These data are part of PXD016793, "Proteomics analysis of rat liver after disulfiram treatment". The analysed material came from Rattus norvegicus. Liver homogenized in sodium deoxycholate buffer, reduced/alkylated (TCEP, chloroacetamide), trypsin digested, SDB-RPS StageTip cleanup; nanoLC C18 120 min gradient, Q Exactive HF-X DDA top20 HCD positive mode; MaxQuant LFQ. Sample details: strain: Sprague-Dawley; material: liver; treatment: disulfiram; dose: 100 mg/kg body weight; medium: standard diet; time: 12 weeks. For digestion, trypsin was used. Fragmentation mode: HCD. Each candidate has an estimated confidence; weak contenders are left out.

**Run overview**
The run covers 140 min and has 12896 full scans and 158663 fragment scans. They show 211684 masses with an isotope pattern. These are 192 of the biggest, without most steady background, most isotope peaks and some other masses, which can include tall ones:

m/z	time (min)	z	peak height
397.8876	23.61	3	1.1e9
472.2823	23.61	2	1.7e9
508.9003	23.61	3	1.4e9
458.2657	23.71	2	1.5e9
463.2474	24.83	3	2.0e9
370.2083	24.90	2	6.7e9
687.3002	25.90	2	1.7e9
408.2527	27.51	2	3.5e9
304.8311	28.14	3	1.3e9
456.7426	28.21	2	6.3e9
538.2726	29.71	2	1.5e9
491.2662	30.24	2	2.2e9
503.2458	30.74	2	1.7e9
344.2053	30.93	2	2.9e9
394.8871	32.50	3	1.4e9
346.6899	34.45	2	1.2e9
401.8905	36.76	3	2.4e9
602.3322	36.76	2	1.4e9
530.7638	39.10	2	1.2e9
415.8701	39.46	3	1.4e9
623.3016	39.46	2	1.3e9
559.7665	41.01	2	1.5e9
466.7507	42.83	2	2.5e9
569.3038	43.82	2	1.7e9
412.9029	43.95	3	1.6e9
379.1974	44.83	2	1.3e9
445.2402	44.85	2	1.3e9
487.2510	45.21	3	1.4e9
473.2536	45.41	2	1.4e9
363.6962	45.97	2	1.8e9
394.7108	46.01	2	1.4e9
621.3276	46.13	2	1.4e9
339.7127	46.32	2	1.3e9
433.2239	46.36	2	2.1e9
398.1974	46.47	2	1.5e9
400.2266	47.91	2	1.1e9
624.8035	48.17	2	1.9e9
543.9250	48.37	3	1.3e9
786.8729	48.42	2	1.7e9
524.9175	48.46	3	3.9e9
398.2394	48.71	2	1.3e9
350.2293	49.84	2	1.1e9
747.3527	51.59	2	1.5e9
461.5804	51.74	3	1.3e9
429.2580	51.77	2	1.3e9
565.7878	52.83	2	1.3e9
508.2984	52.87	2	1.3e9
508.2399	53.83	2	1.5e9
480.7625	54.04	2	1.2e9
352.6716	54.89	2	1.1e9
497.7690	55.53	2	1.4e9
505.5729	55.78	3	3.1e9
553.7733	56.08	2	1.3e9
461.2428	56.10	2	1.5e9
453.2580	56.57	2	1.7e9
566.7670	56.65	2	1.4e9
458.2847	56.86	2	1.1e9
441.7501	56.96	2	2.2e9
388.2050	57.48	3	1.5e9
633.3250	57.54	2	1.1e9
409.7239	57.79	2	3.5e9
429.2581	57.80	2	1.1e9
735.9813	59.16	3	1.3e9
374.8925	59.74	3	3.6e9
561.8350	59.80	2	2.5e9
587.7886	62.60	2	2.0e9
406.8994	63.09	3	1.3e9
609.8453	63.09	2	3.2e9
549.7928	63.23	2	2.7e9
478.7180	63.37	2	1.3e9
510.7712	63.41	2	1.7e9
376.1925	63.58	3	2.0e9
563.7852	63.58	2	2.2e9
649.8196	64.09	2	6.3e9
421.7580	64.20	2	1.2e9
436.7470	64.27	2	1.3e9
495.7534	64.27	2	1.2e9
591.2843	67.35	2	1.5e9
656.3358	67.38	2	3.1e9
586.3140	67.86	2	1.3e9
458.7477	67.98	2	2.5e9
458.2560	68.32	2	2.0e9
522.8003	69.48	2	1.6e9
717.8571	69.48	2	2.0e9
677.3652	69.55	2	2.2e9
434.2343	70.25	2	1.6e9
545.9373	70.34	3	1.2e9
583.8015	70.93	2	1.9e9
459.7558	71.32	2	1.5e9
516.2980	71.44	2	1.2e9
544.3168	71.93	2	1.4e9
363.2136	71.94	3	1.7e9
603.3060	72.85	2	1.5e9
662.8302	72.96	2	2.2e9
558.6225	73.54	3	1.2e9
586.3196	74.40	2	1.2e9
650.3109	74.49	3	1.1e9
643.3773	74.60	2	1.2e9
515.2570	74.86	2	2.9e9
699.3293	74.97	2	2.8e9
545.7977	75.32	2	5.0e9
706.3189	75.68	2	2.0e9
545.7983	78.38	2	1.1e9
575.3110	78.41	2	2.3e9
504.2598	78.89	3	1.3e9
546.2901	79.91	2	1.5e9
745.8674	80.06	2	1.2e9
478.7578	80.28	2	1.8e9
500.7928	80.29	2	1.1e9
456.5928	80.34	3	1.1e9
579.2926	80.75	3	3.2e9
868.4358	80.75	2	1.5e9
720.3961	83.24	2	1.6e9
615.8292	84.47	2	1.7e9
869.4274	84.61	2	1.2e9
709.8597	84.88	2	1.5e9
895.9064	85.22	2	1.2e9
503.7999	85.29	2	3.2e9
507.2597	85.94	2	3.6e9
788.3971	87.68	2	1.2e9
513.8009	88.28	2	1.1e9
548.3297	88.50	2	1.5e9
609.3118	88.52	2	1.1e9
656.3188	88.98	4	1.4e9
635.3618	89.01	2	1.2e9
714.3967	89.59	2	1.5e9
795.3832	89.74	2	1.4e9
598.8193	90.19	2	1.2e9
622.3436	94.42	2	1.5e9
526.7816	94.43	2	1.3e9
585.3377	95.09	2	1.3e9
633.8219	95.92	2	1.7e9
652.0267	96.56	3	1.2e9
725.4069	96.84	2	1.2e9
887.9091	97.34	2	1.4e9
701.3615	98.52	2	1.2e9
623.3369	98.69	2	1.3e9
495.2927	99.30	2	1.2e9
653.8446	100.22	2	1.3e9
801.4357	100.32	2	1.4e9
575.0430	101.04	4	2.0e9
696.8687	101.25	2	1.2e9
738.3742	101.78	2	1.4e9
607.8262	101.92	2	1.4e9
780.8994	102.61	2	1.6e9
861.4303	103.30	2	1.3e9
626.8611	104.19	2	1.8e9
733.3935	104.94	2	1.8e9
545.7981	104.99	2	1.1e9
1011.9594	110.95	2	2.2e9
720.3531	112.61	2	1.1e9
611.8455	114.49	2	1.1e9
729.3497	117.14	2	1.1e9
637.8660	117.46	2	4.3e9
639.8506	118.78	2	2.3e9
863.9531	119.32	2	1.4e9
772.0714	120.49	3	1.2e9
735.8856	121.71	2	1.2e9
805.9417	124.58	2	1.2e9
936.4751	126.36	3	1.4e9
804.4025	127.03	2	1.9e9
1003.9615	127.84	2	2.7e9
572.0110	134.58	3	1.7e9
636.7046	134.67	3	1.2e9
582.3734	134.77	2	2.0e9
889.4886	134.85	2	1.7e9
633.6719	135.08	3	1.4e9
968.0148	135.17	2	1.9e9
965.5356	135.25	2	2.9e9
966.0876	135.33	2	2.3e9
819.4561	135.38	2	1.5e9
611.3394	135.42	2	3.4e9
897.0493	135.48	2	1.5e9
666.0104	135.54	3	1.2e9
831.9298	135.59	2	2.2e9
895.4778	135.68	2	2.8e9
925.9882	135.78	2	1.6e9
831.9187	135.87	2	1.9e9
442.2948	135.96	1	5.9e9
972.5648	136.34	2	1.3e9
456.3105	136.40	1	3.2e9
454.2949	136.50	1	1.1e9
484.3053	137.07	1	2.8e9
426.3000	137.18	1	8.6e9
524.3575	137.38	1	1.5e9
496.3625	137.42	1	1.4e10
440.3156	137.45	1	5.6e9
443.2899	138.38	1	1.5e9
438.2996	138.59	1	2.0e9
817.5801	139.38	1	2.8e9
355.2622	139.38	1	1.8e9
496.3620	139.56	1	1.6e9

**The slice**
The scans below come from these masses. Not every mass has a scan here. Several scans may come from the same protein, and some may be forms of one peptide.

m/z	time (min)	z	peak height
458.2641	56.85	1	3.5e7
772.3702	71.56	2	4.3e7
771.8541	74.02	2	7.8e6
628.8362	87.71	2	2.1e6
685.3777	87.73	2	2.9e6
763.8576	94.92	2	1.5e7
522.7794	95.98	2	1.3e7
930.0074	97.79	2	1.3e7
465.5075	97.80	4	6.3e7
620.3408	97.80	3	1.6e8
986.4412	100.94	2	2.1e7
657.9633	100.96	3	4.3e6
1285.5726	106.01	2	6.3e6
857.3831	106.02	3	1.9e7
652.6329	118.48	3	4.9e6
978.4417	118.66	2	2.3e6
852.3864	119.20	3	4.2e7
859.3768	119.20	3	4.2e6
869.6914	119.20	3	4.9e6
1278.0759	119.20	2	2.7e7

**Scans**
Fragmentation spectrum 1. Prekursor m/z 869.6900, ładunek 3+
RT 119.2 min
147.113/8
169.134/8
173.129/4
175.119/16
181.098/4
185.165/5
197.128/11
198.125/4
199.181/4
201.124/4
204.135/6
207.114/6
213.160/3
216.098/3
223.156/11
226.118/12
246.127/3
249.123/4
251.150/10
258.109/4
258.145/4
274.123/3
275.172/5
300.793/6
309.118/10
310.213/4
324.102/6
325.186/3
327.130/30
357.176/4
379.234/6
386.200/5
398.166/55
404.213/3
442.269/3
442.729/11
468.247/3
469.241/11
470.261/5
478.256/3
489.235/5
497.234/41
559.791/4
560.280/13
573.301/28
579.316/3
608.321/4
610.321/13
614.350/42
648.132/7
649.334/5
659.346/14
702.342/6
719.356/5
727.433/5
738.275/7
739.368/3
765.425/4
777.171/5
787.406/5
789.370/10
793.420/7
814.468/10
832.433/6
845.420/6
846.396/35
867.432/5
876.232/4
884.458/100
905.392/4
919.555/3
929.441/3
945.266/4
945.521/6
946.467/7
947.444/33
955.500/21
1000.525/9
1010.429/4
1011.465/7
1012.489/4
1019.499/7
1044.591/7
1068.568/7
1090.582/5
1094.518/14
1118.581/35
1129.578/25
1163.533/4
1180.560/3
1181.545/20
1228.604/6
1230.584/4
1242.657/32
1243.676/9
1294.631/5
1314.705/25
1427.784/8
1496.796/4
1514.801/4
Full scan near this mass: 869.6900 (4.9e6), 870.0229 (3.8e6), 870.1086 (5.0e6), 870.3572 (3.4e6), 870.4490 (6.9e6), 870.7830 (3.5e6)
Call: YC[Carbamidomethyl]VGDEVSMADVC[Carbamidomethyl]LAPQVANAER with an iron(III) ion in place of three protons (+52.911 Da) (unlocalised), 90%
Labelled peaks: 175.119 (y1), 489.235 (y4), 560.280 (y5), 659.346 (y6), 787.406 (y7), 884.458 (y8), 442.729 (y8++), 955.500 (y9), 478.256 (y9++), 1068.568 (y10), 1228.604 (y11), 324.102 (b2), 648.132 (b5), 777.171 (b6), 876.232 (b7), 867.432 (y8-NH3), 469.241 (y9-H2O++), 945.266 (b8-H2O), 325.186 (PQV internal)

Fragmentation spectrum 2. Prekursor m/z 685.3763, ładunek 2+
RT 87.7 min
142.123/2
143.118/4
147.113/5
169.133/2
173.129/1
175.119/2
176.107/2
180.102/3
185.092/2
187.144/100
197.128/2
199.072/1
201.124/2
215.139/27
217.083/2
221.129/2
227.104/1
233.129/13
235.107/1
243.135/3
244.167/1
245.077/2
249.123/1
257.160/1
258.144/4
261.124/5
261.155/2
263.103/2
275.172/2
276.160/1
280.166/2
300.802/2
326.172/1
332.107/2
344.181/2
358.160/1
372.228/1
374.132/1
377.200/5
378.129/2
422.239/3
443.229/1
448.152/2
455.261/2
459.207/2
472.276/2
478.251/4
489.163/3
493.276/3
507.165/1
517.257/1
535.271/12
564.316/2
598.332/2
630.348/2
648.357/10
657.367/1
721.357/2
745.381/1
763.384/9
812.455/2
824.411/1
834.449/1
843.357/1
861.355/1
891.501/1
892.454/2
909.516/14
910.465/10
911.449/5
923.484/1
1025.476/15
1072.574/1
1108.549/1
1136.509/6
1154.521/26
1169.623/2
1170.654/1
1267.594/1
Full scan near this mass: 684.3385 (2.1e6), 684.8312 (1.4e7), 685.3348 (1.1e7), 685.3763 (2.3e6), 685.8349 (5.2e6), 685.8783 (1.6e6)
Call: LSPYPTISHINK, 90%
Labelled peaks: 147.113 (y1), 261.155 (y2), 598.332 (y5), 812.455 (y7), 909.516 (y8), 455.261 (y8++), 1072.574 (y9), 1169.623 (y10), 201.124 (b2), 891.501 (y8-H2O), 280.166 (b3-H2O), 443.229 (b4-H2O), 173.129 (a2)

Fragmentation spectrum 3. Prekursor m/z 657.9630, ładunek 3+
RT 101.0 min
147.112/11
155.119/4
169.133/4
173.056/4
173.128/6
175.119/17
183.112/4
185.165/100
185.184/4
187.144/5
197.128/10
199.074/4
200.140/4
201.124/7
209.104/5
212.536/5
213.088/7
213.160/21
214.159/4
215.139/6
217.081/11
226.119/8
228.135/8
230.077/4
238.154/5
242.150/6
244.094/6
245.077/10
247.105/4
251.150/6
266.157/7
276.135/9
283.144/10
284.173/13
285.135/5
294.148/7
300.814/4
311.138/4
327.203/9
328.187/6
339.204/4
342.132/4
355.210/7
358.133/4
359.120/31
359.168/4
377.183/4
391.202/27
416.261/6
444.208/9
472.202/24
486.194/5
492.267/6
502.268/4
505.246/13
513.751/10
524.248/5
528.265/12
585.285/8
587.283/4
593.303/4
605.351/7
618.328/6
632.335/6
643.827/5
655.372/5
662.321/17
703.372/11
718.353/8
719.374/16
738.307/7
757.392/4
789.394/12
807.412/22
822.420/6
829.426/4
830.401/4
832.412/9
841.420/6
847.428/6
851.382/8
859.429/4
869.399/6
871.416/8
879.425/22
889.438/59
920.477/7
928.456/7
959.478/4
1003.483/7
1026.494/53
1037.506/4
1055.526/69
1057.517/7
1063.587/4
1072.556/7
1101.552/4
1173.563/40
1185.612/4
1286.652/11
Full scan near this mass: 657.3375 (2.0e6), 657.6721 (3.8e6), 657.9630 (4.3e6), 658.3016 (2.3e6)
Call: DGGQQFSEEFQTLNPM[Oxidation]K, 90%
Labelled peaks: 147.112 (y1), 294.148 (y2), 391.202 (y3), 505.246 (y4), 618.328 (y5), 719.374 (y6), 847.428 (y7), 173.056 (b2), 230.077 (b3), 358.133 (b4), 486.194 (b5), 276.135 (y2-H2O), 327.203 (y3-CH4SO), 655.372 (y6-CH4SO), 829.426 (y7-H2O), 830.401 (y7-NH3)

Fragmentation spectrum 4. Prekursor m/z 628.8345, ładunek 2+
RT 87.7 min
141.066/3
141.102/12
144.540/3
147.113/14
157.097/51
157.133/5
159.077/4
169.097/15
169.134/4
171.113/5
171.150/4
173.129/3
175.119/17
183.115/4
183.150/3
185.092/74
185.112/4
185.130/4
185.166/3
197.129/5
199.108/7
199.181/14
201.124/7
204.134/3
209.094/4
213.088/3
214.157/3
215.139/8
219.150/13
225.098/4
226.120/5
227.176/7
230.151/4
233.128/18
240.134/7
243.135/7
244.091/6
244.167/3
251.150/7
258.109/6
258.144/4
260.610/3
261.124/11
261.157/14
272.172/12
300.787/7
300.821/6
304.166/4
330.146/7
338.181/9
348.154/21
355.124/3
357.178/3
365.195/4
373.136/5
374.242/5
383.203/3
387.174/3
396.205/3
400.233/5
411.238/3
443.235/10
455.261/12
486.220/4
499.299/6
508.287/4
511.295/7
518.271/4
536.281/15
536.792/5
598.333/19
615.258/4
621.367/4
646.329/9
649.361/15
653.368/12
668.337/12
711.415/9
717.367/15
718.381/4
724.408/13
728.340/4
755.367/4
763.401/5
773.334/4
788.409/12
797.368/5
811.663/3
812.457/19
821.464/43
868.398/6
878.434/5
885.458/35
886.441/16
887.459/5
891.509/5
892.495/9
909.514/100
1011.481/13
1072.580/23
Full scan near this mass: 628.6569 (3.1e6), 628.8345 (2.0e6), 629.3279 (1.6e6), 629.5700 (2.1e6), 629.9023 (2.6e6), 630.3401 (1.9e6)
Relative to scan 2, the neutral mass is about 113.08 Da lighter. The two peak together, so the shorter may have broken off the longer in the ion source. Shared peaks include that scan's y1, y2, y5, y7, y8, y8++ and y9.
Call: SPYPTISHINK, 99%
Labelled peaks: 147.113 (y1), 261.157 (y2), 374.242 (y3), 511.295 (y4), 598.333 (y5), 711.415 (y6), 812.457 (y7), 909.514 (y8), 455.261 (y8++), 1072.580 (y9), 536.792 (y9++), 185.092 (b2), 348.154 (b3), 891.509 (y8-H2O), 892.495 (y8-NH3), 330.146 (b3-H2O), 157.097 (a2), 338.181 (ISH internal), 365.195 (HIN internal), 536.281 (PTISH internal)

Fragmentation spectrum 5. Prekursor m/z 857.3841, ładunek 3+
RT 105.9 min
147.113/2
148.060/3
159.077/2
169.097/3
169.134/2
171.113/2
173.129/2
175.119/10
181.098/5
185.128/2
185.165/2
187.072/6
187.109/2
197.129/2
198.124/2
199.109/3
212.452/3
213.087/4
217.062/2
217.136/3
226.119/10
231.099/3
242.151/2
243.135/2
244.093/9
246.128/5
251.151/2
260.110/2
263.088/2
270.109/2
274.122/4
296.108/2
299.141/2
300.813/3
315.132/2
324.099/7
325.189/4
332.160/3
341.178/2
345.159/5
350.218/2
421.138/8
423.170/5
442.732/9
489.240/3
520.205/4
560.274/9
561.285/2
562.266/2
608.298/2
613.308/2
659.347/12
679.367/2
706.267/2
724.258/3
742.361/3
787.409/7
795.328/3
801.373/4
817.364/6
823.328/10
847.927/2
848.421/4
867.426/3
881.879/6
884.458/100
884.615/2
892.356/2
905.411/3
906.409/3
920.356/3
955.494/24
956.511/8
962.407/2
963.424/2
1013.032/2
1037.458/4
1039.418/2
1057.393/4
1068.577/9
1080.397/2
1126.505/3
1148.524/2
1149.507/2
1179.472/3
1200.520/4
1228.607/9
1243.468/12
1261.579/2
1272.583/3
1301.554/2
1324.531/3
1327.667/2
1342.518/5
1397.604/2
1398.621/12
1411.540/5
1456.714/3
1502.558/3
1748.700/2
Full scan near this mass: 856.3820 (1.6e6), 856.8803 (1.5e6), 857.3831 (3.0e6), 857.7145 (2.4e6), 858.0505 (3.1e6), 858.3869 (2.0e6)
Against scan 1, this peptide measures about 36.92 Da lighter. The peaks in common include scan 1's y5, y6, y7, y8, y8++, y9, y10 and y11.
Call: YC[Carbamidomethyl]VGDEVSM[Oxidation]ADVC[Carbamidomethyl]LAPQVANAER, 99%
Labelled peaks: 175.119 (y1), 489.240 (y4), 560.274 (y5), 659.347 (y6), 787.409 (y7), 884.458 (y8), 442.732 (y8++), 955.494 (y9), 1068.577 (y10), 1228.607 (y11), 1327.667 (y12), 324.099 (b2), 423.170 (b3), 724.258 (b6), 823.328 (b7), 1057.393 (b9), 1243.468 (b11), 1342.518 (b12), 1502.558 (b13), 867.426 (y8-NH3), 1037.458 (y19-NH3++), 892.356 (b8-H2O), 296.108 (a2), 795.328 (a7), 159.077 (AD-CO internal), 169.097 (AP internal), 171.113 (VA internal), 185.128 (LA internal), 187.072 (AD internal), 187.109 (VS internal), 198.124 (PQ-CO internal), 226.119 (PQ internal), 246.128 (C[Carbamidomethyl]L-CO internal), 274.122 (C[Carbamidomethyl]L internal), 315.132 (NAE internal), 325.189 (PQV internal), 345.159 (C[Carbamidomethyl]LA internal), 421.138 (SM[Oxidation]AD internal)

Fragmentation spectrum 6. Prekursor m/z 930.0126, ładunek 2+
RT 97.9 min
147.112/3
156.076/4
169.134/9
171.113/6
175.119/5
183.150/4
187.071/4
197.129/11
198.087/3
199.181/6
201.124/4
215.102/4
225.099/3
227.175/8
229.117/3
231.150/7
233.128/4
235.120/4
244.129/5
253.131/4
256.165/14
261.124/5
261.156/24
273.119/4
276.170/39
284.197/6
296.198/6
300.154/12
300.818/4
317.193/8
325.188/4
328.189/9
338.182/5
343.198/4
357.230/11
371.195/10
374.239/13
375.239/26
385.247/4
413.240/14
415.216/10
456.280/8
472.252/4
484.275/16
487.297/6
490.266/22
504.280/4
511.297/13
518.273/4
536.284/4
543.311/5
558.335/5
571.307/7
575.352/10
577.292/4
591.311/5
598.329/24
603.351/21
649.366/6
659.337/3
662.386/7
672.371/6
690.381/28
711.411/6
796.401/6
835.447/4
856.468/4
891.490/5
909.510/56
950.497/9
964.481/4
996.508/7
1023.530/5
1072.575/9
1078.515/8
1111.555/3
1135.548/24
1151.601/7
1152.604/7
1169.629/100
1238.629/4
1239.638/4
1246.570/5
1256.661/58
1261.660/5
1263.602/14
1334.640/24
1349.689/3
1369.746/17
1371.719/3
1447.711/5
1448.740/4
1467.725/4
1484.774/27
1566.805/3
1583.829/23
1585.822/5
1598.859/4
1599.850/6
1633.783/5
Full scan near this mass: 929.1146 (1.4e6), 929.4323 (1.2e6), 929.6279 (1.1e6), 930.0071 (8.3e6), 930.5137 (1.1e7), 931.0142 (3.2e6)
Against scan 2, the neutral mass is about 489.27 Da heavier. Recurring here: scan 2's y1, y2, y5, y8, y9 and y10. Shifted by that mass: that scan's b2 to 690.381 (b6 here).
Call: FKVDLSPYPTISHINK, 90%
Labelled peaks: 147.112 (y1), 261.156 (y2), 374.239 (y3), 511.297 (y4), 598.329 (y5), 711.411 (y6), 909.510 (y8), 1072.575 (y9), 1169.629 (y10), 1256.661 (y11), 1369.746 (y12), 1484.774 (y13), 1583.829 (y14), 856.468 (y15++), 276.170 (b2), 375.239 (b3), 490.266 (b4), 603.351 (b5), 690.381 (b6), 950.497 (b8), 1598.859 (b14), 244.129 (y2-NH3), 1152.604 (y10-NH3), 1239.638 (y11-NH3), 1566.805 (y14-NH3), 357.230 (b3-H2O), 472.252 (b4-H2O), 672.371 (b6-H2O), 575.352 (a5), 662.386 (a6), 201.124 (LS internal), 215.102 (VD internal), 225.099 (SH internal), 229.117 (DL internal), 233.128 (PY-CO internal), 261.124 (PY internal), 328.189 (VDL internal), 338.182 (ISH internal), 343.198 (KVD internal), 415.216 (VDLS internal), 456.280 (KVDL internal), 536.284 (PTISH internal), 649.366 (PTISHI internal), 659.337 (PYPTIS internal), 1599.850 (b14 isotope)
Apparently also in the isolation window: LLGEIAQGNENYAGIAAR/2 at m/z 930.48, with 175.119 (y1), 227.175 (b2), 284.197 (b3), 317.193 (y3), 413.240 (b4), 487.297 (y5), 558.335 (y6), 964.481 (y9), 1135.548 (y11), 1263.602 (y12), 1334.640 (y13), 1633.783 (y16)

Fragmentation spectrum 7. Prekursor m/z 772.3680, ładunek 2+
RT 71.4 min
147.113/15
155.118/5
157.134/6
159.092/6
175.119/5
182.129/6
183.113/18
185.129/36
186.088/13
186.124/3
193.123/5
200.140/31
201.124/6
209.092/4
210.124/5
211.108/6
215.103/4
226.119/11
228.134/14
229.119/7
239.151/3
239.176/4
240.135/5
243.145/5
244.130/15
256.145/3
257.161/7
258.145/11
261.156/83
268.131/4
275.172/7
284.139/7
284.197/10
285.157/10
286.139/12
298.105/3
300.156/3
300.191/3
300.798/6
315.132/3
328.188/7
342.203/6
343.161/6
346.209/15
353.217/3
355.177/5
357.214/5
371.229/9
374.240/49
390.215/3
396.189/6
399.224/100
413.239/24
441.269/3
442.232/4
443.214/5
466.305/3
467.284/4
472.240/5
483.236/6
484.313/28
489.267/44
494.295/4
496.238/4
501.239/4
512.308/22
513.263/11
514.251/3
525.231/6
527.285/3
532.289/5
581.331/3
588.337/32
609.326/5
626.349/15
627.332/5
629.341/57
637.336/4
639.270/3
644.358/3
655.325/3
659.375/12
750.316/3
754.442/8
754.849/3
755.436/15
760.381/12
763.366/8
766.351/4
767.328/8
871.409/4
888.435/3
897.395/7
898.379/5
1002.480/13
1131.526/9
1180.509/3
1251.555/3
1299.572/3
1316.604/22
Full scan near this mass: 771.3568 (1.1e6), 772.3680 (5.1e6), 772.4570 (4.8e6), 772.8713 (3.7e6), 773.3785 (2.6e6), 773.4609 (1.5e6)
Call: QVGQENQMPWAQK, 99%
Labelled peaks: 147.113 (y1), 275.172 (y2), 346.209 (y3), 532.289 (y4), 629.341 (y5), 760.381 (y6), 888.435 (y7), 1002.480 (y8), 1131.526 (y9), 1316.604 (y11), 228.134 (b2), 285.157 (b3), 258.145 (y2-NH3), 871.409 (y7-NH3), 1299.572 (y11-NH3), 210.124 (b2-H2O), 211.108 (b2-NH3), 268.131 (b3-NH3), 396.189 (b4-NH3), 525.231 (b5-NH3), 639.270 (b6-NH3), 766.351 (b7-H2O), 767.328 (b7-NH3), 897.395 (b8-H2O), 898.379 (b8-NH3), 1251.555 (b11-H2O), 200.140 (a2), 257.161 (a3), 763.366 (parent-H2O++), 315.132 (GQE internal), 355.177 (PWA internal), 483.236 (PWAQ internal), 159.092 (Imm-W)

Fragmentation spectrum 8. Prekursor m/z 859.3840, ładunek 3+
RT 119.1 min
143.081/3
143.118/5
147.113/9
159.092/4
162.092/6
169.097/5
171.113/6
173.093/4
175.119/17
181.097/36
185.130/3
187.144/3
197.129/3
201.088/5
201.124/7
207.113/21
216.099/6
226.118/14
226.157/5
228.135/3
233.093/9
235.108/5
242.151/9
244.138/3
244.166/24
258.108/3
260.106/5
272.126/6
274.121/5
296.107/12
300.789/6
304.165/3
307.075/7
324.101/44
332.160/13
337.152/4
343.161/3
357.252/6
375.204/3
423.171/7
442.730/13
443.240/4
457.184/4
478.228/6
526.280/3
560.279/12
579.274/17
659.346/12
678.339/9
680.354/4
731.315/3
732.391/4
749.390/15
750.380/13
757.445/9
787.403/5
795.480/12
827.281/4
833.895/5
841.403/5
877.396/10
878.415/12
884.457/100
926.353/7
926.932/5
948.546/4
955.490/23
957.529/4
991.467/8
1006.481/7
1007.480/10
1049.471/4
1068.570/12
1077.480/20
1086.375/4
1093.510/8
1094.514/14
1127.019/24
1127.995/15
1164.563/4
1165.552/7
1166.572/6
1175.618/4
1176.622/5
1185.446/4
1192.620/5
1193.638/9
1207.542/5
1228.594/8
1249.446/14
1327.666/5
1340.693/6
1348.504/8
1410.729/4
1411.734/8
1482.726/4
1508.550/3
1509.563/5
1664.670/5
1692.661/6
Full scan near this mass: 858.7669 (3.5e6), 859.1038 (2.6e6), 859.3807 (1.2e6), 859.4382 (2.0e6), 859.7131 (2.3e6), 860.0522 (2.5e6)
Against scan 5, this peptide measures about 6.00 Da heavier. Shared peaks include scan 5's y6, y7, y8, y8++, y9, y10, y11 and y12. Moved by the same mass: that scan's b11 to 1249.446, b12 to 1348.504, b13 to 1508.550.
Call: YC[Carbamidomethyl]VGDEVSMADVC[Carbamidomethyl]LAPQVANAER + a sodium ion in place of a proton (+21.982 Da) (site open), 90%
Labelled peaks: 175.119 (y1), 304.165 (y2), 375.204 (y3), 560.279 (y5), 659.346 (y6), 787.403 (y7), 884.457 (y8), 442.730 (y8++), 955.490 (y9), 1068.570 (y10), 1228.594 (y11), 1327.666 (y12), 833.895 (y15++), 877.396 (y16++), 926.932 (y17++), 991.467 (y18++), 1077.480 (y20++), 1127.019 (y21++), 324.101 (b2), 423.171 (b3), 1249.446 (b11), 1348.504 (b12), 1508.550 (b13), 1692.661 (b15), 272.126 (y5-NH3++), 526.280 (y10-NH3++), 296.107 (a2), 1664.670 (a15), 143.118 (VA-CO internal), 169.097 (AP internal), 171.113 (VA internal), 173.093 (AE-CO internal), 185.130 (LA internal), 201.088 (AE internal), 226.118 (PQ internal), 228.135 (QV internal), 260.106 (C[Carbamidomethyl]V internal), 274.121 (C[Carbamidomethyl]L internal), 1509.563 (b13 isotope)

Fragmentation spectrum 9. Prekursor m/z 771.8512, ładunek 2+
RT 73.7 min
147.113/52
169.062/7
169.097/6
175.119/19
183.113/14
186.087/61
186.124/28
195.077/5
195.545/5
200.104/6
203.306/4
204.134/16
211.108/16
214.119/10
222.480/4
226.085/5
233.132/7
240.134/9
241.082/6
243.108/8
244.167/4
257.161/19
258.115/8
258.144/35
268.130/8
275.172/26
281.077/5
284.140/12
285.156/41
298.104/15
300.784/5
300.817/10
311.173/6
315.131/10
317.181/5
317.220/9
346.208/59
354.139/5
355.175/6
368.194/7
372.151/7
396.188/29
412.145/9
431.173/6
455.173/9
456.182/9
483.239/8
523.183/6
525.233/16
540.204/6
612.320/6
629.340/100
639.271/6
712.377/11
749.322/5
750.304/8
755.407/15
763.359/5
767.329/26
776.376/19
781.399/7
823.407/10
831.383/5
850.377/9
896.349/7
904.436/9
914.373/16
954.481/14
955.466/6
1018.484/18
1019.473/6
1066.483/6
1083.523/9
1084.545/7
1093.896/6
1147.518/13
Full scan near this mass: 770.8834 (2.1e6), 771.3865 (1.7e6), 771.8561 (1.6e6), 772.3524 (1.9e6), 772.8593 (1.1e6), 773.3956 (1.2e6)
Compared with scan 7, this peptide measures about 1.03 Da lighter. The peaks in common include scan 7's y1, y2, y3 and y5.
Call: [Gln->pyro-Glu]-QVGQENQM[Oxidation]PWAQK, 99%
Labelled peaks: 147.113 (y1), 275.172 (y2), 346.208 (y3), 629.340 (y5), 776.376 (y6), 904.436 (y7), 1018.484 (y8), 1147.518 (y9), 211.108 (b2), 268.130 (b3), 396.188 (b4), 525.233 (b5), 639.271 (b6), 767.329 (b7), 914.373 (b8), 257.161 (y2-H2O), 258.144 (y2-NH3), 612.320 (y5-NH3), 712.377 (y6-CH4SO), 954.481 (y8-CH4SO), 1083.523 (y9-CH4SO), 749.322 (b7-H2O), 750.304 (b7-NH3), 896.349 (b8-H2O), 183.113 (a2), 240.134 (a3), 368.194 (a4), 186.087 (GQ internal), 200.104 (AQ internal), 243.108 (NQ internal), 284.140 (PW internal), 285.156 (VGQ internal), 315.131 (GQE internal), 354.139 (QEN-H2O internal), 355.175 (PWA internal), 372.151 (QEN internal), 431.173 (M[Oxidation]PW internal), 483.239 (PWAQ internal)

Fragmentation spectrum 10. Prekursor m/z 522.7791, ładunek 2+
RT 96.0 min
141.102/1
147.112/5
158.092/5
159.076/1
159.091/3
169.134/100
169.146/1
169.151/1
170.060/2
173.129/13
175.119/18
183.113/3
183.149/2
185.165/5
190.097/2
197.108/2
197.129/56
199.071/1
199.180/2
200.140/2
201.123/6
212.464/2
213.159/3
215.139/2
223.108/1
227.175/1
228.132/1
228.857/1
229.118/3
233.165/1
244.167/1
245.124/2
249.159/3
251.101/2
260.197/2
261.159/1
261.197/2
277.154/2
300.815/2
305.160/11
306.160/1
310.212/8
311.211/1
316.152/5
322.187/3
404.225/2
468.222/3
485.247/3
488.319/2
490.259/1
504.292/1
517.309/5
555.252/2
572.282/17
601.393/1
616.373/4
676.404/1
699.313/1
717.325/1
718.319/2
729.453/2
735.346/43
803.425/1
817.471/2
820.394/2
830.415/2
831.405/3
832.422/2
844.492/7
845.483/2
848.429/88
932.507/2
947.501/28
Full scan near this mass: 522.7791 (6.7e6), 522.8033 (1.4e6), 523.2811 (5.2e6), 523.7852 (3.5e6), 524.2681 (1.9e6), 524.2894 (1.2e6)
Call: PVLYSYFR, 99%
Labelled peaks: 175.119 (y1), 322.187 (y2), 485.247 (y3), 572.282 (y4), 735.346 (y5), 848.429 (y6), 947.501 (y7), 197.129 (b2), 310.212 (b3), 158.092 (y1-NH3), 305.160 (y2-NH3), 468.222 (y3-NH3), 555.252 (y4-NH3), 718.319 (y5-NH3), 830.415 (y6-H2O), 831.405 (y6-NH3), 169.134 (a2), 185.165 (VL-CO internal), 213.159 (VL internal), 223.108 (YS-CO internal), 249.159 (LY-CO internal), 251.101 (YS internal), 277.154 (LY internal)

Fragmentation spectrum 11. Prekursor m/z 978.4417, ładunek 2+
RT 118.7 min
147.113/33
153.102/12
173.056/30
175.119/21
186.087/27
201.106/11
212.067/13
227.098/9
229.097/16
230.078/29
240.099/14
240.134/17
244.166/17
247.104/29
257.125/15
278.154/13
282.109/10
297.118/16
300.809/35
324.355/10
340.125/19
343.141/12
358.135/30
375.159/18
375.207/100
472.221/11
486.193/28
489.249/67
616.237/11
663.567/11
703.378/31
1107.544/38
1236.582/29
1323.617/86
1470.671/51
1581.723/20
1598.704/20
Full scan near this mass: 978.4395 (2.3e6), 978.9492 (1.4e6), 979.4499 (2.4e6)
Compared with scan 3, the neutral mass is about 16.00 Da lighter. Recurring here: that scan's b2, b3, b4, b5 and y1. Shifted by that mass: that scan's y2 to 278.154, y3 to 375.207, y4 to 489.249, y6 to 703.378.
Call: DGGQQFSEEFQTLNPMK, 99%
Labelled peaks: 147.113 (y1), 278.154 (y2), 375.207 (y3), 489.249 (y4), 703.378 (y6), 1107.544 (y9), 1236.582 (y10), 1323.617 (y11), 1470.671 (y12), 173.056 (b2), 230.078 (b3), 358.135 (b4), 486.193 (b5), 472.221 (y4-NH3), 1581.723 (y13-NH3), 212.067 (b3-H2O), 340.125 (b4-H2O), 616.237 (b6-NH3), 186.087 (GQ internal), 257.125 (QQ internal), 343.141 (NPM internal)

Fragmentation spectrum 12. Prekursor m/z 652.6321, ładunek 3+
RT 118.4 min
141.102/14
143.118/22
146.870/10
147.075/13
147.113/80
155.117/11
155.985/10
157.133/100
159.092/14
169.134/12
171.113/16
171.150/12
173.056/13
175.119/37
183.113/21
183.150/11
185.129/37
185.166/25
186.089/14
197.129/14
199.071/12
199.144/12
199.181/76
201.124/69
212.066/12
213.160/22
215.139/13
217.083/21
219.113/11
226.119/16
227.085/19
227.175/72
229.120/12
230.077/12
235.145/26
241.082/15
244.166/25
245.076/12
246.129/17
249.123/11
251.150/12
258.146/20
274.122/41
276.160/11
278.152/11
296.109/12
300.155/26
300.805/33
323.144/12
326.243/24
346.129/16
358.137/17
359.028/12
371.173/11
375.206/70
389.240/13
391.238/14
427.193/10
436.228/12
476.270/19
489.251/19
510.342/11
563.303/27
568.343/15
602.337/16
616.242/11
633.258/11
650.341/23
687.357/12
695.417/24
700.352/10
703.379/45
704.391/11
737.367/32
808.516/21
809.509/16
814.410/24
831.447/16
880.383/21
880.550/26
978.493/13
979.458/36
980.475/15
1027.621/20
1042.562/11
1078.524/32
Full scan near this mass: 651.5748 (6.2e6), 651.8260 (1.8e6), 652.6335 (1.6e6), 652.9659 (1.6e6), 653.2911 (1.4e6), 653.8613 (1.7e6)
The same neutral mass as scan 11, in a different charge state and at about the same time. Shared peaks include scan 11's b2, b3, b4, y1, y2, y3, y4 and y6.
Call: DGGQQFSEEFQTLNPMK, 99%
Labelled peaks: 147.113 (y1), 278.152 (y2), 375.206 (y3), 489.251 (y4), 602.337 (y5), 703.379 (y6), 831.447 (y7), 978.493 (y8), 173.056 (b2), 230.077 (b3), 358.137 (b4), 633.258 (b6), 814.410 (y7-NH3), 212.066 (b3-H2O), 616.242 (b6-NH3)

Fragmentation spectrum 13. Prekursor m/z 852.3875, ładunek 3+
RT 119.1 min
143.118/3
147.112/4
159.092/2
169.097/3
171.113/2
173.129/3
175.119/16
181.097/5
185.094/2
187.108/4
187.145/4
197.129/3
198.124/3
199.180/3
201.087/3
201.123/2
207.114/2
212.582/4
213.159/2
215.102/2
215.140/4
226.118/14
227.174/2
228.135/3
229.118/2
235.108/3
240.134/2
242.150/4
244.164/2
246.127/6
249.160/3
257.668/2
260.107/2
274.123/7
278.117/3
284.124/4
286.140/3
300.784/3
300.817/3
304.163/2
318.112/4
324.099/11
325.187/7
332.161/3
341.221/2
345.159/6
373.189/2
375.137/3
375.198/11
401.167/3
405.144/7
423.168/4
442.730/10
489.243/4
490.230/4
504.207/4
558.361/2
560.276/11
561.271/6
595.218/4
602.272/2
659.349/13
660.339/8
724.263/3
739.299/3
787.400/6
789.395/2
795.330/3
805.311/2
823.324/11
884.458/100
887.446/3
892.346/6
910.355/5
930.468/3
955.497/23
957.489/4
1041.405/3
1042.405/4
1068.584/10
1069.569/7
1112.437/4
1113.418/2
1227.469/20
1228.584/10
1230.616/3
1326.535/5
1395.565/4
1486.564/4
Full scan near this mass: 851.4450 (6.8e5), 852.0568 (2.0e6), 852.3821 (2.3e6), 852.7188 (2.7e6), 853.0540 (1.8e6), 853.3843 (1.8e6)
Call: YC[Carbamidomethyl]VGDEVSMADVC[Carbamidomethyl]LAPQVANAER with an M+1 precursor, 99%
Labelled peaks: 175.119 (y1), 304.163 (y2), 375.198 (y3), 489.243 (y4), 560.276 (y5), 659.349 (y6), 787.400 (y7), 884.458 (y8), 442.730 (y8++), 955.497 (y9), 1068.584 (y10), 324.099 (b2), 423.168 (b3), 595.218 (b5), 724.263 (b6), 823.324 (b7), 910.355 (b8), 1041.405 (b9), 1112.437 (b10), 1227.469 (b11), 1326.535 (b12), 1486.564 (b13), 805.311 (b7-H2O), 892.346 (b8-H2O), 795.330 (a7), 143.118 (VA-CO internal), 169.097 (AP internal), 171.113 (VA internal), 187.108 (VS internal), 198.124 (PQ-CO internal), 201.087 (AE internal), 201.123 (EV-CO internal), 215.102 (DV internal), 226.118 (PQ internal), 228.135 (QV internal), 229.118 (EV internal), 246.127 (C[Carbamidomethyl]L-CO internal), 260.107 (C[Carbamidomethyl]V internal), 274.123 (C[Carbamidomethyl]L internal), 286.140 (ADV internal), 318.112 (MAD internal), 325.187 (PQV internal), 345.159 (C[Carbamidomethyl]LA internal), 373.189 (VC[Carbamidomethyl]L internal), 401.167 (VGDE internal), 405.144 (SMAD internal), 1042.405 (b9 isotope)

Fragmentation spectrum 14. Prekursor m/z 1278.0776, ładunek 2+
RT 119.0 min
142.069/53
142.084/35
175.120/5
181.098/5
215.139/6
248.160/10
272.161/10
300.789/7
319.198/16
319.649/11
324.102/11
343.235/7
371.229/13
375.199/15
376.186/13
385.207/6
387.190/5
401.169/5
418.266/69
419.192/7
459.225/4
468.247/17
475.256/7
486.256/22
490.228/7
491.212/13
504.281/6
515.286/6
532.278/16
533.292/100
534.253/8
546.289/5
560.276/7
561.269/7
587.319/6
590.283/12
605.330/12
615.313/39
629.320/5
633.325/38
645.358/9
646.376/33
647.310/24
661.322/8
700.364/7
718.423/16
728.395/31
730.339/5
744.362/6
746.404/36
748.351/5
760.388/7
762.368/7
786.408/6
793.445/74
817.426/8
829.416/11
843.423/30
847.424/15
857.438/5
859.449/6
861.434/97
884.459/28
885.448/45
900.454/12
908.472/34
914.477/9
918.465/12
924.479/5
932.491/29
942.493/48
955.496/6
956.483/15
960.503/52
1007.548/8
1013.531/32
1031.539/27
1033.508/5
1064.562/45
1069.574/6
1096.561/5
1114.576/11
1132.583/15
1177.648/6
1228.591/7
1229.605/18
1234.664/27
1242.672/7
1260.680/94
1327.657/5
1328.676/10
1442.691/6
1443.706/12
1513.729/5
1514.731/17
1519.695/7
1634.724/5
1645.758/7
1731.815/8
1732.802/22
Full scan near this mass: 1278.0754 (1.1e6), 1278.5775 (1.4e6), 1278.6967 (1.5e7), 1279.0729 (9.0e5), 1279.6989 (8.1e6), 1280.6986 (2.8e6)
Compared with scan 8, the neutral mass is about 20.99 Da lighter. Shared peaks include that scan's b2, y1 and y3.
Call: YC[Carbamidomethyl]VGDEVSMADVC[Carbamidomethyl]LAPQVAN[Deamidated]AER, 80%
Labelled peaks: 175.120 (y1), 375.199 (y3), 490.228 (y4), 561.269 (y5), 885.448 (y8), 956.483 (y9), 1069.574 (y10), 1229.605 (y11), 615.313 (y11++), 1328.676 (y12), 1443.706 (y13), 1514.731 (y14), 1645.758 (y15), 1732.802 (y16), 324.102 (b2)

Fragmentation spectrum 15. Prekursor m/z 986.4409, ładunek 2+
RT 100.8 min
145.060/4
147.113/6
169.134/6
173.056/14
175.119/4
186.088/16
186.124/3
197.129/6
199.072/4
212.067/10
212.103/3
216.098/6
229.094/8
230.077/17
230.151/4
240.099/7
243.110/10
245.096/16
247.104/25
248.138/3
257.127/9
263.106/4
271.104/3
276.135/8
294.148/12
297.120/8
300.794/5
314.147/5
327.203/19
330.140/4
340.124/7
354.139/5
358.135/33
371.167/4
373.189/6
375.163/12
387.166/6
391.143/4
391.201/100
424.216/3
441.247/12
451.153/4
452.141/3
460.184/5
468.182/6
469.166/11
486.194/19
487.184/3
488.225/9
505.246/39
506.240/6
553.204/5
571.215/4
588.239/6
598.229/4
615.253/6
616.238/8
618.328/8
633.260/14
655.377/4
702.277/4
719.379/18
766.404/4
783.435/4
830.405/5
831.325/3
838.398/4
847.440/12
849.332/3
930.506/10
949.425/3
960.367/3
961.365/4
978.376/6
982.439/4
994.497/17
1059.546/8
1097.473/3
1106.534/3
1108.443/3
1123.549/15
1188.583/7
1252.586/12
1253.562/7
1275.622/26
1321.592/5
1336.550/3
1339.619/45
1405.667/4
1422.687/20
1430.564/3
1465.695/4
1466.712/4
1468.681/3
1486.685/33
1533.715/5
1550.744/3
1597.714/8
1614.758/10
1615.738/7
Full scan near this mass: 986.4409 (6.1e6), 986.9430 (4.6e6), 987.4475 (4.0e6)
The same neutral mass as scan 3, in a different charge state and at about the same time. Shared peaks include scan 3's b5, y1, y2, y3, y4, y5, y6 and y7.
Call: DGGQQFSEEFQTLNPM[Oxidation]K, 99%
Labelled peaks: 147.113 (y1), 294.148 (y2), 391.201 (y3), 505.246 (y4), 618.328 (y5), 719.379 (y6), 847.440 (y7), 994.497 (y8), 1123.549 (y9), 1252.586 (y10), 1339.619 (y11), 1486.685 (y12), 1614.758 (y13), 173.056 (b2), 230.077 (b3), 358.135 (b4), 486.194 (b5), 633.260 (b6), 849.332 (b8), 978.376 (b9), 230.151 (y2-CH4SO), 276.135 (y2-H2O), 327.203 (y3-CH4SO), 373.189 (y3-H2O), 441.247 (y4-CH4SO), 655.377 (y6-CH4SO), 783.435 (y7-CH4SO), 830.405 (y7-NH3), 930.506 (y8-CH4SO), 1059.546 (y9-CH4SO), 1188.583 (y10-CH4SO), 1275.622 (y11-CH4SO), 1422.687 (y12-CH4SO), 1468.681 (y12-H2O), 1550.744 (y13-CH4SO), 1597.714 (y13-NH3), 212.067 (b3-H2O), 340.124 (b4-H2O), 468.182 (b5-H2O), 469.166 (b5-NH3), 615.253 (b6-H2O), 616.238 (b6-NH3), 702.277 (b7-H2O), 831.325 (b8-H2O), 960.367 (b9-H2O), 1336.550 (b12-H2O), 145.060 (a2), 330.140 (a4), 186.088 (GQ internal), 212.103 (NP internal), 243.110 (GGQ internal), 245.096 (PM[Oxidation] internal), 257.127 (QQ internal), 314.147 (GQQ internal), 371.167 (GGQQ internal)

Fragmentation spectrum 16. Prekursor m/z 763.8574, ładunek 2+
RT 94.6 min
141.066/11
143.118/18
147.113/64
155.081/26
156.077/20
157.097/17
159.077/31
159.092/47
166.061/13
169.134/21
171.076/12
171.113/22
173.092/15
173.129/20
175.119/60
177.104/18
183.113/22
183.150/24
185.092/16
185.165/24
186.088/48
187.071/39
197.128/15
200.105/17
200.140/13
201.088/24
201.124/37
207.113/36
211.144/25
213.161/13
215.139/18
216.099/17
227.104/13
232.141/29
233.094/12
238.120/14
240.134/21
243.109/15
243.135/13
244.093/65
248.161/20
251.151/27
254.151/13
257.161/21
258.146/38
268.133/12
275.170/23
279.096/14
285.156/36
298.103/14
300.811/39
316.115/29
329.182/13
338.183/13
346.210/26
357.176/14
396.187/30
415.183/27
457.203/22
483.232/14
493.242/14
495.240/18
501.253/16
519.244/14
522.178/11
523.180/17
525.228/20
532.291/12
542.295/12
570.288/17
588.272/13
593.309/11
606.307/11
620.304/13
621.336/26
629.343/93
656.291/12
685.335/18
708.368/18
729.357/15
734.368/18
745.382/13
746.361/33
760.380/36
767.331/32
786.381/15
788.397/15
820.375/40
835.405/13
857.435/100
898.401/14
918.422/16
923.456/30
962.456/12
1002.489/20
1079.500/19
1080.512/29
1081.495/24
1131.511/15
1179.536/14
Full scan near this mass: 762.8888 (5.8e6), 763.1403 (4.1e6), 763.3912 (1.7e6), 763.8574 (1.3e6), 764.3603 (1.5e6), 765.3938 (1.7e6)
Compared with scan 9, this peptide measures about 15.99 Da lighter. The peaks in common include that scan's b3, b4, b5, b7, y1, y2, y3 and y5. Moved by the same mass: scan 9's y6 to 760.380, y8 to 1002.489, y9 to 1131.511.
Call: [Gln->pyro-Glu]-QVGQENQMPWAQK, 99%
Labelled peaks: 147.113 (y1), 275.170 (y2), 346.210 (y3), 532.291 (y4), 629.343 (y5), 760.380 (y6), 1002.489 (y8), 1131.511 (y9), 268.133 (b3), 396.187 (b4), 525.228 (b5), 767.331 (b7), 257.161 (y2-H2O), 258.146 (y2-NH3), 329.182 (y3-NH3), 183.113 (a2), 240.134 (a3), 285.156 (VGQ internal), 415.183 (MPW internal), 483.232 (PWAQ internal), 159.092 (Imm-W)

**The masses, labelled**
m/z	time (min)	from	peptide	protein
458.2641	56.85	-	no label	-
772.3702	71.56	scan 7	QVGQENQMPWAQK	Gstz1
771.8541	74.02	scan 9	[Gln->pyro-Glu]-QVGQENQM[Oxidation]PWAQK	Gstz1
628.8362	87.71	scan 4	SPYPTISHINK	Gstz1
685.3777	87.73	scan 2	LSPYPTISHINK	Gstz1
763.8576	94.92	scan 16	[Gln->pyro-Glu]-QVGQENQMPWAQK	Gstz1
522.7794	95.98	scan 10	PVLYSYFR	Gstz1
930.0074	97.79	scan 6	FKVDLSPYPTISHINK	Gstz1
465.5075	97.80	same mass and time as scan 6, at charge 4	FKVDLSPYPTISHINK	Gstz1
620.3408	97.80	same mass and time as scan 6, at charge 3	FKVDLSPYPTISHINK	Gstz1
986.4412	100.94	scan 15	DGGQQFSEEFQTLNPM[Oxidation]K	Gstz1
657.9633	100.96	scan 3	DGGQQFSEEFQTLNPM[Oxidation]K	Gstz1
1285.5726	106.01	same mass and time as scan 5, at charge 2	YC[Carbamidomethyl]VGDEVSM[Oxidation]ADVC[Carbamidomethyl]LAPQVANAER	Gstz1
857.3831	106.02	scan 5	YC[Carbamidomethyl]VGDEVSM[Oxidation]ADVC[Carbamidomethyl]LAPQVANAER	Gstz1
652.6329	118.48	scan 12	DGGQQFSEEFQTLNPMK	Gstz1
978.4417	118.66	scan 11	DGGQQFSEEFQTLNPMK	Gstz1
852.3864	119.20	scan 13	YC[Carbamidomethyl]VGDEVSMADVC[Carbamidomethyl]LAPQVANAER with an M+1 precursor	Gstz1
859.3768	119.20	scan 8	YC[Carbamidomethyl]VGDEVSMADVC[Carbamidomethyl]LAPQVANAER with a sodium ion in place of a proton (+21.982 Da) (unlocalised)	Gstz1
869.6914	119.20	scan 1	YC[Carbamidomethyl]VGDEVSMADVC[Carbamidomethyl]LAPQVANAER, carrying an iron(III) ion in place of three protons (+52.911 Da) at an undetermined site	Gstz1
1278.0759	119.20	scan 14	YC[Carbamidomethyl]VGDEVSMADVC[Carbamidomethyl]LAPQVAN[Deamidated]AER (uncertain)	Gstz1, if the peptide is right

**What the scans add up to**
- Scans 1, 2, 3, 4, 5, 6, 7, 8, 9, 10, 11, 12, 13, 15 and 16: 7 peptides of Maleylacetoacetate isomerase (Gstz1, P57113). These scans cover residues 6-13, 41-57, 121-133 and 153-191 of its 216 residues. Scan 14 may belong here too.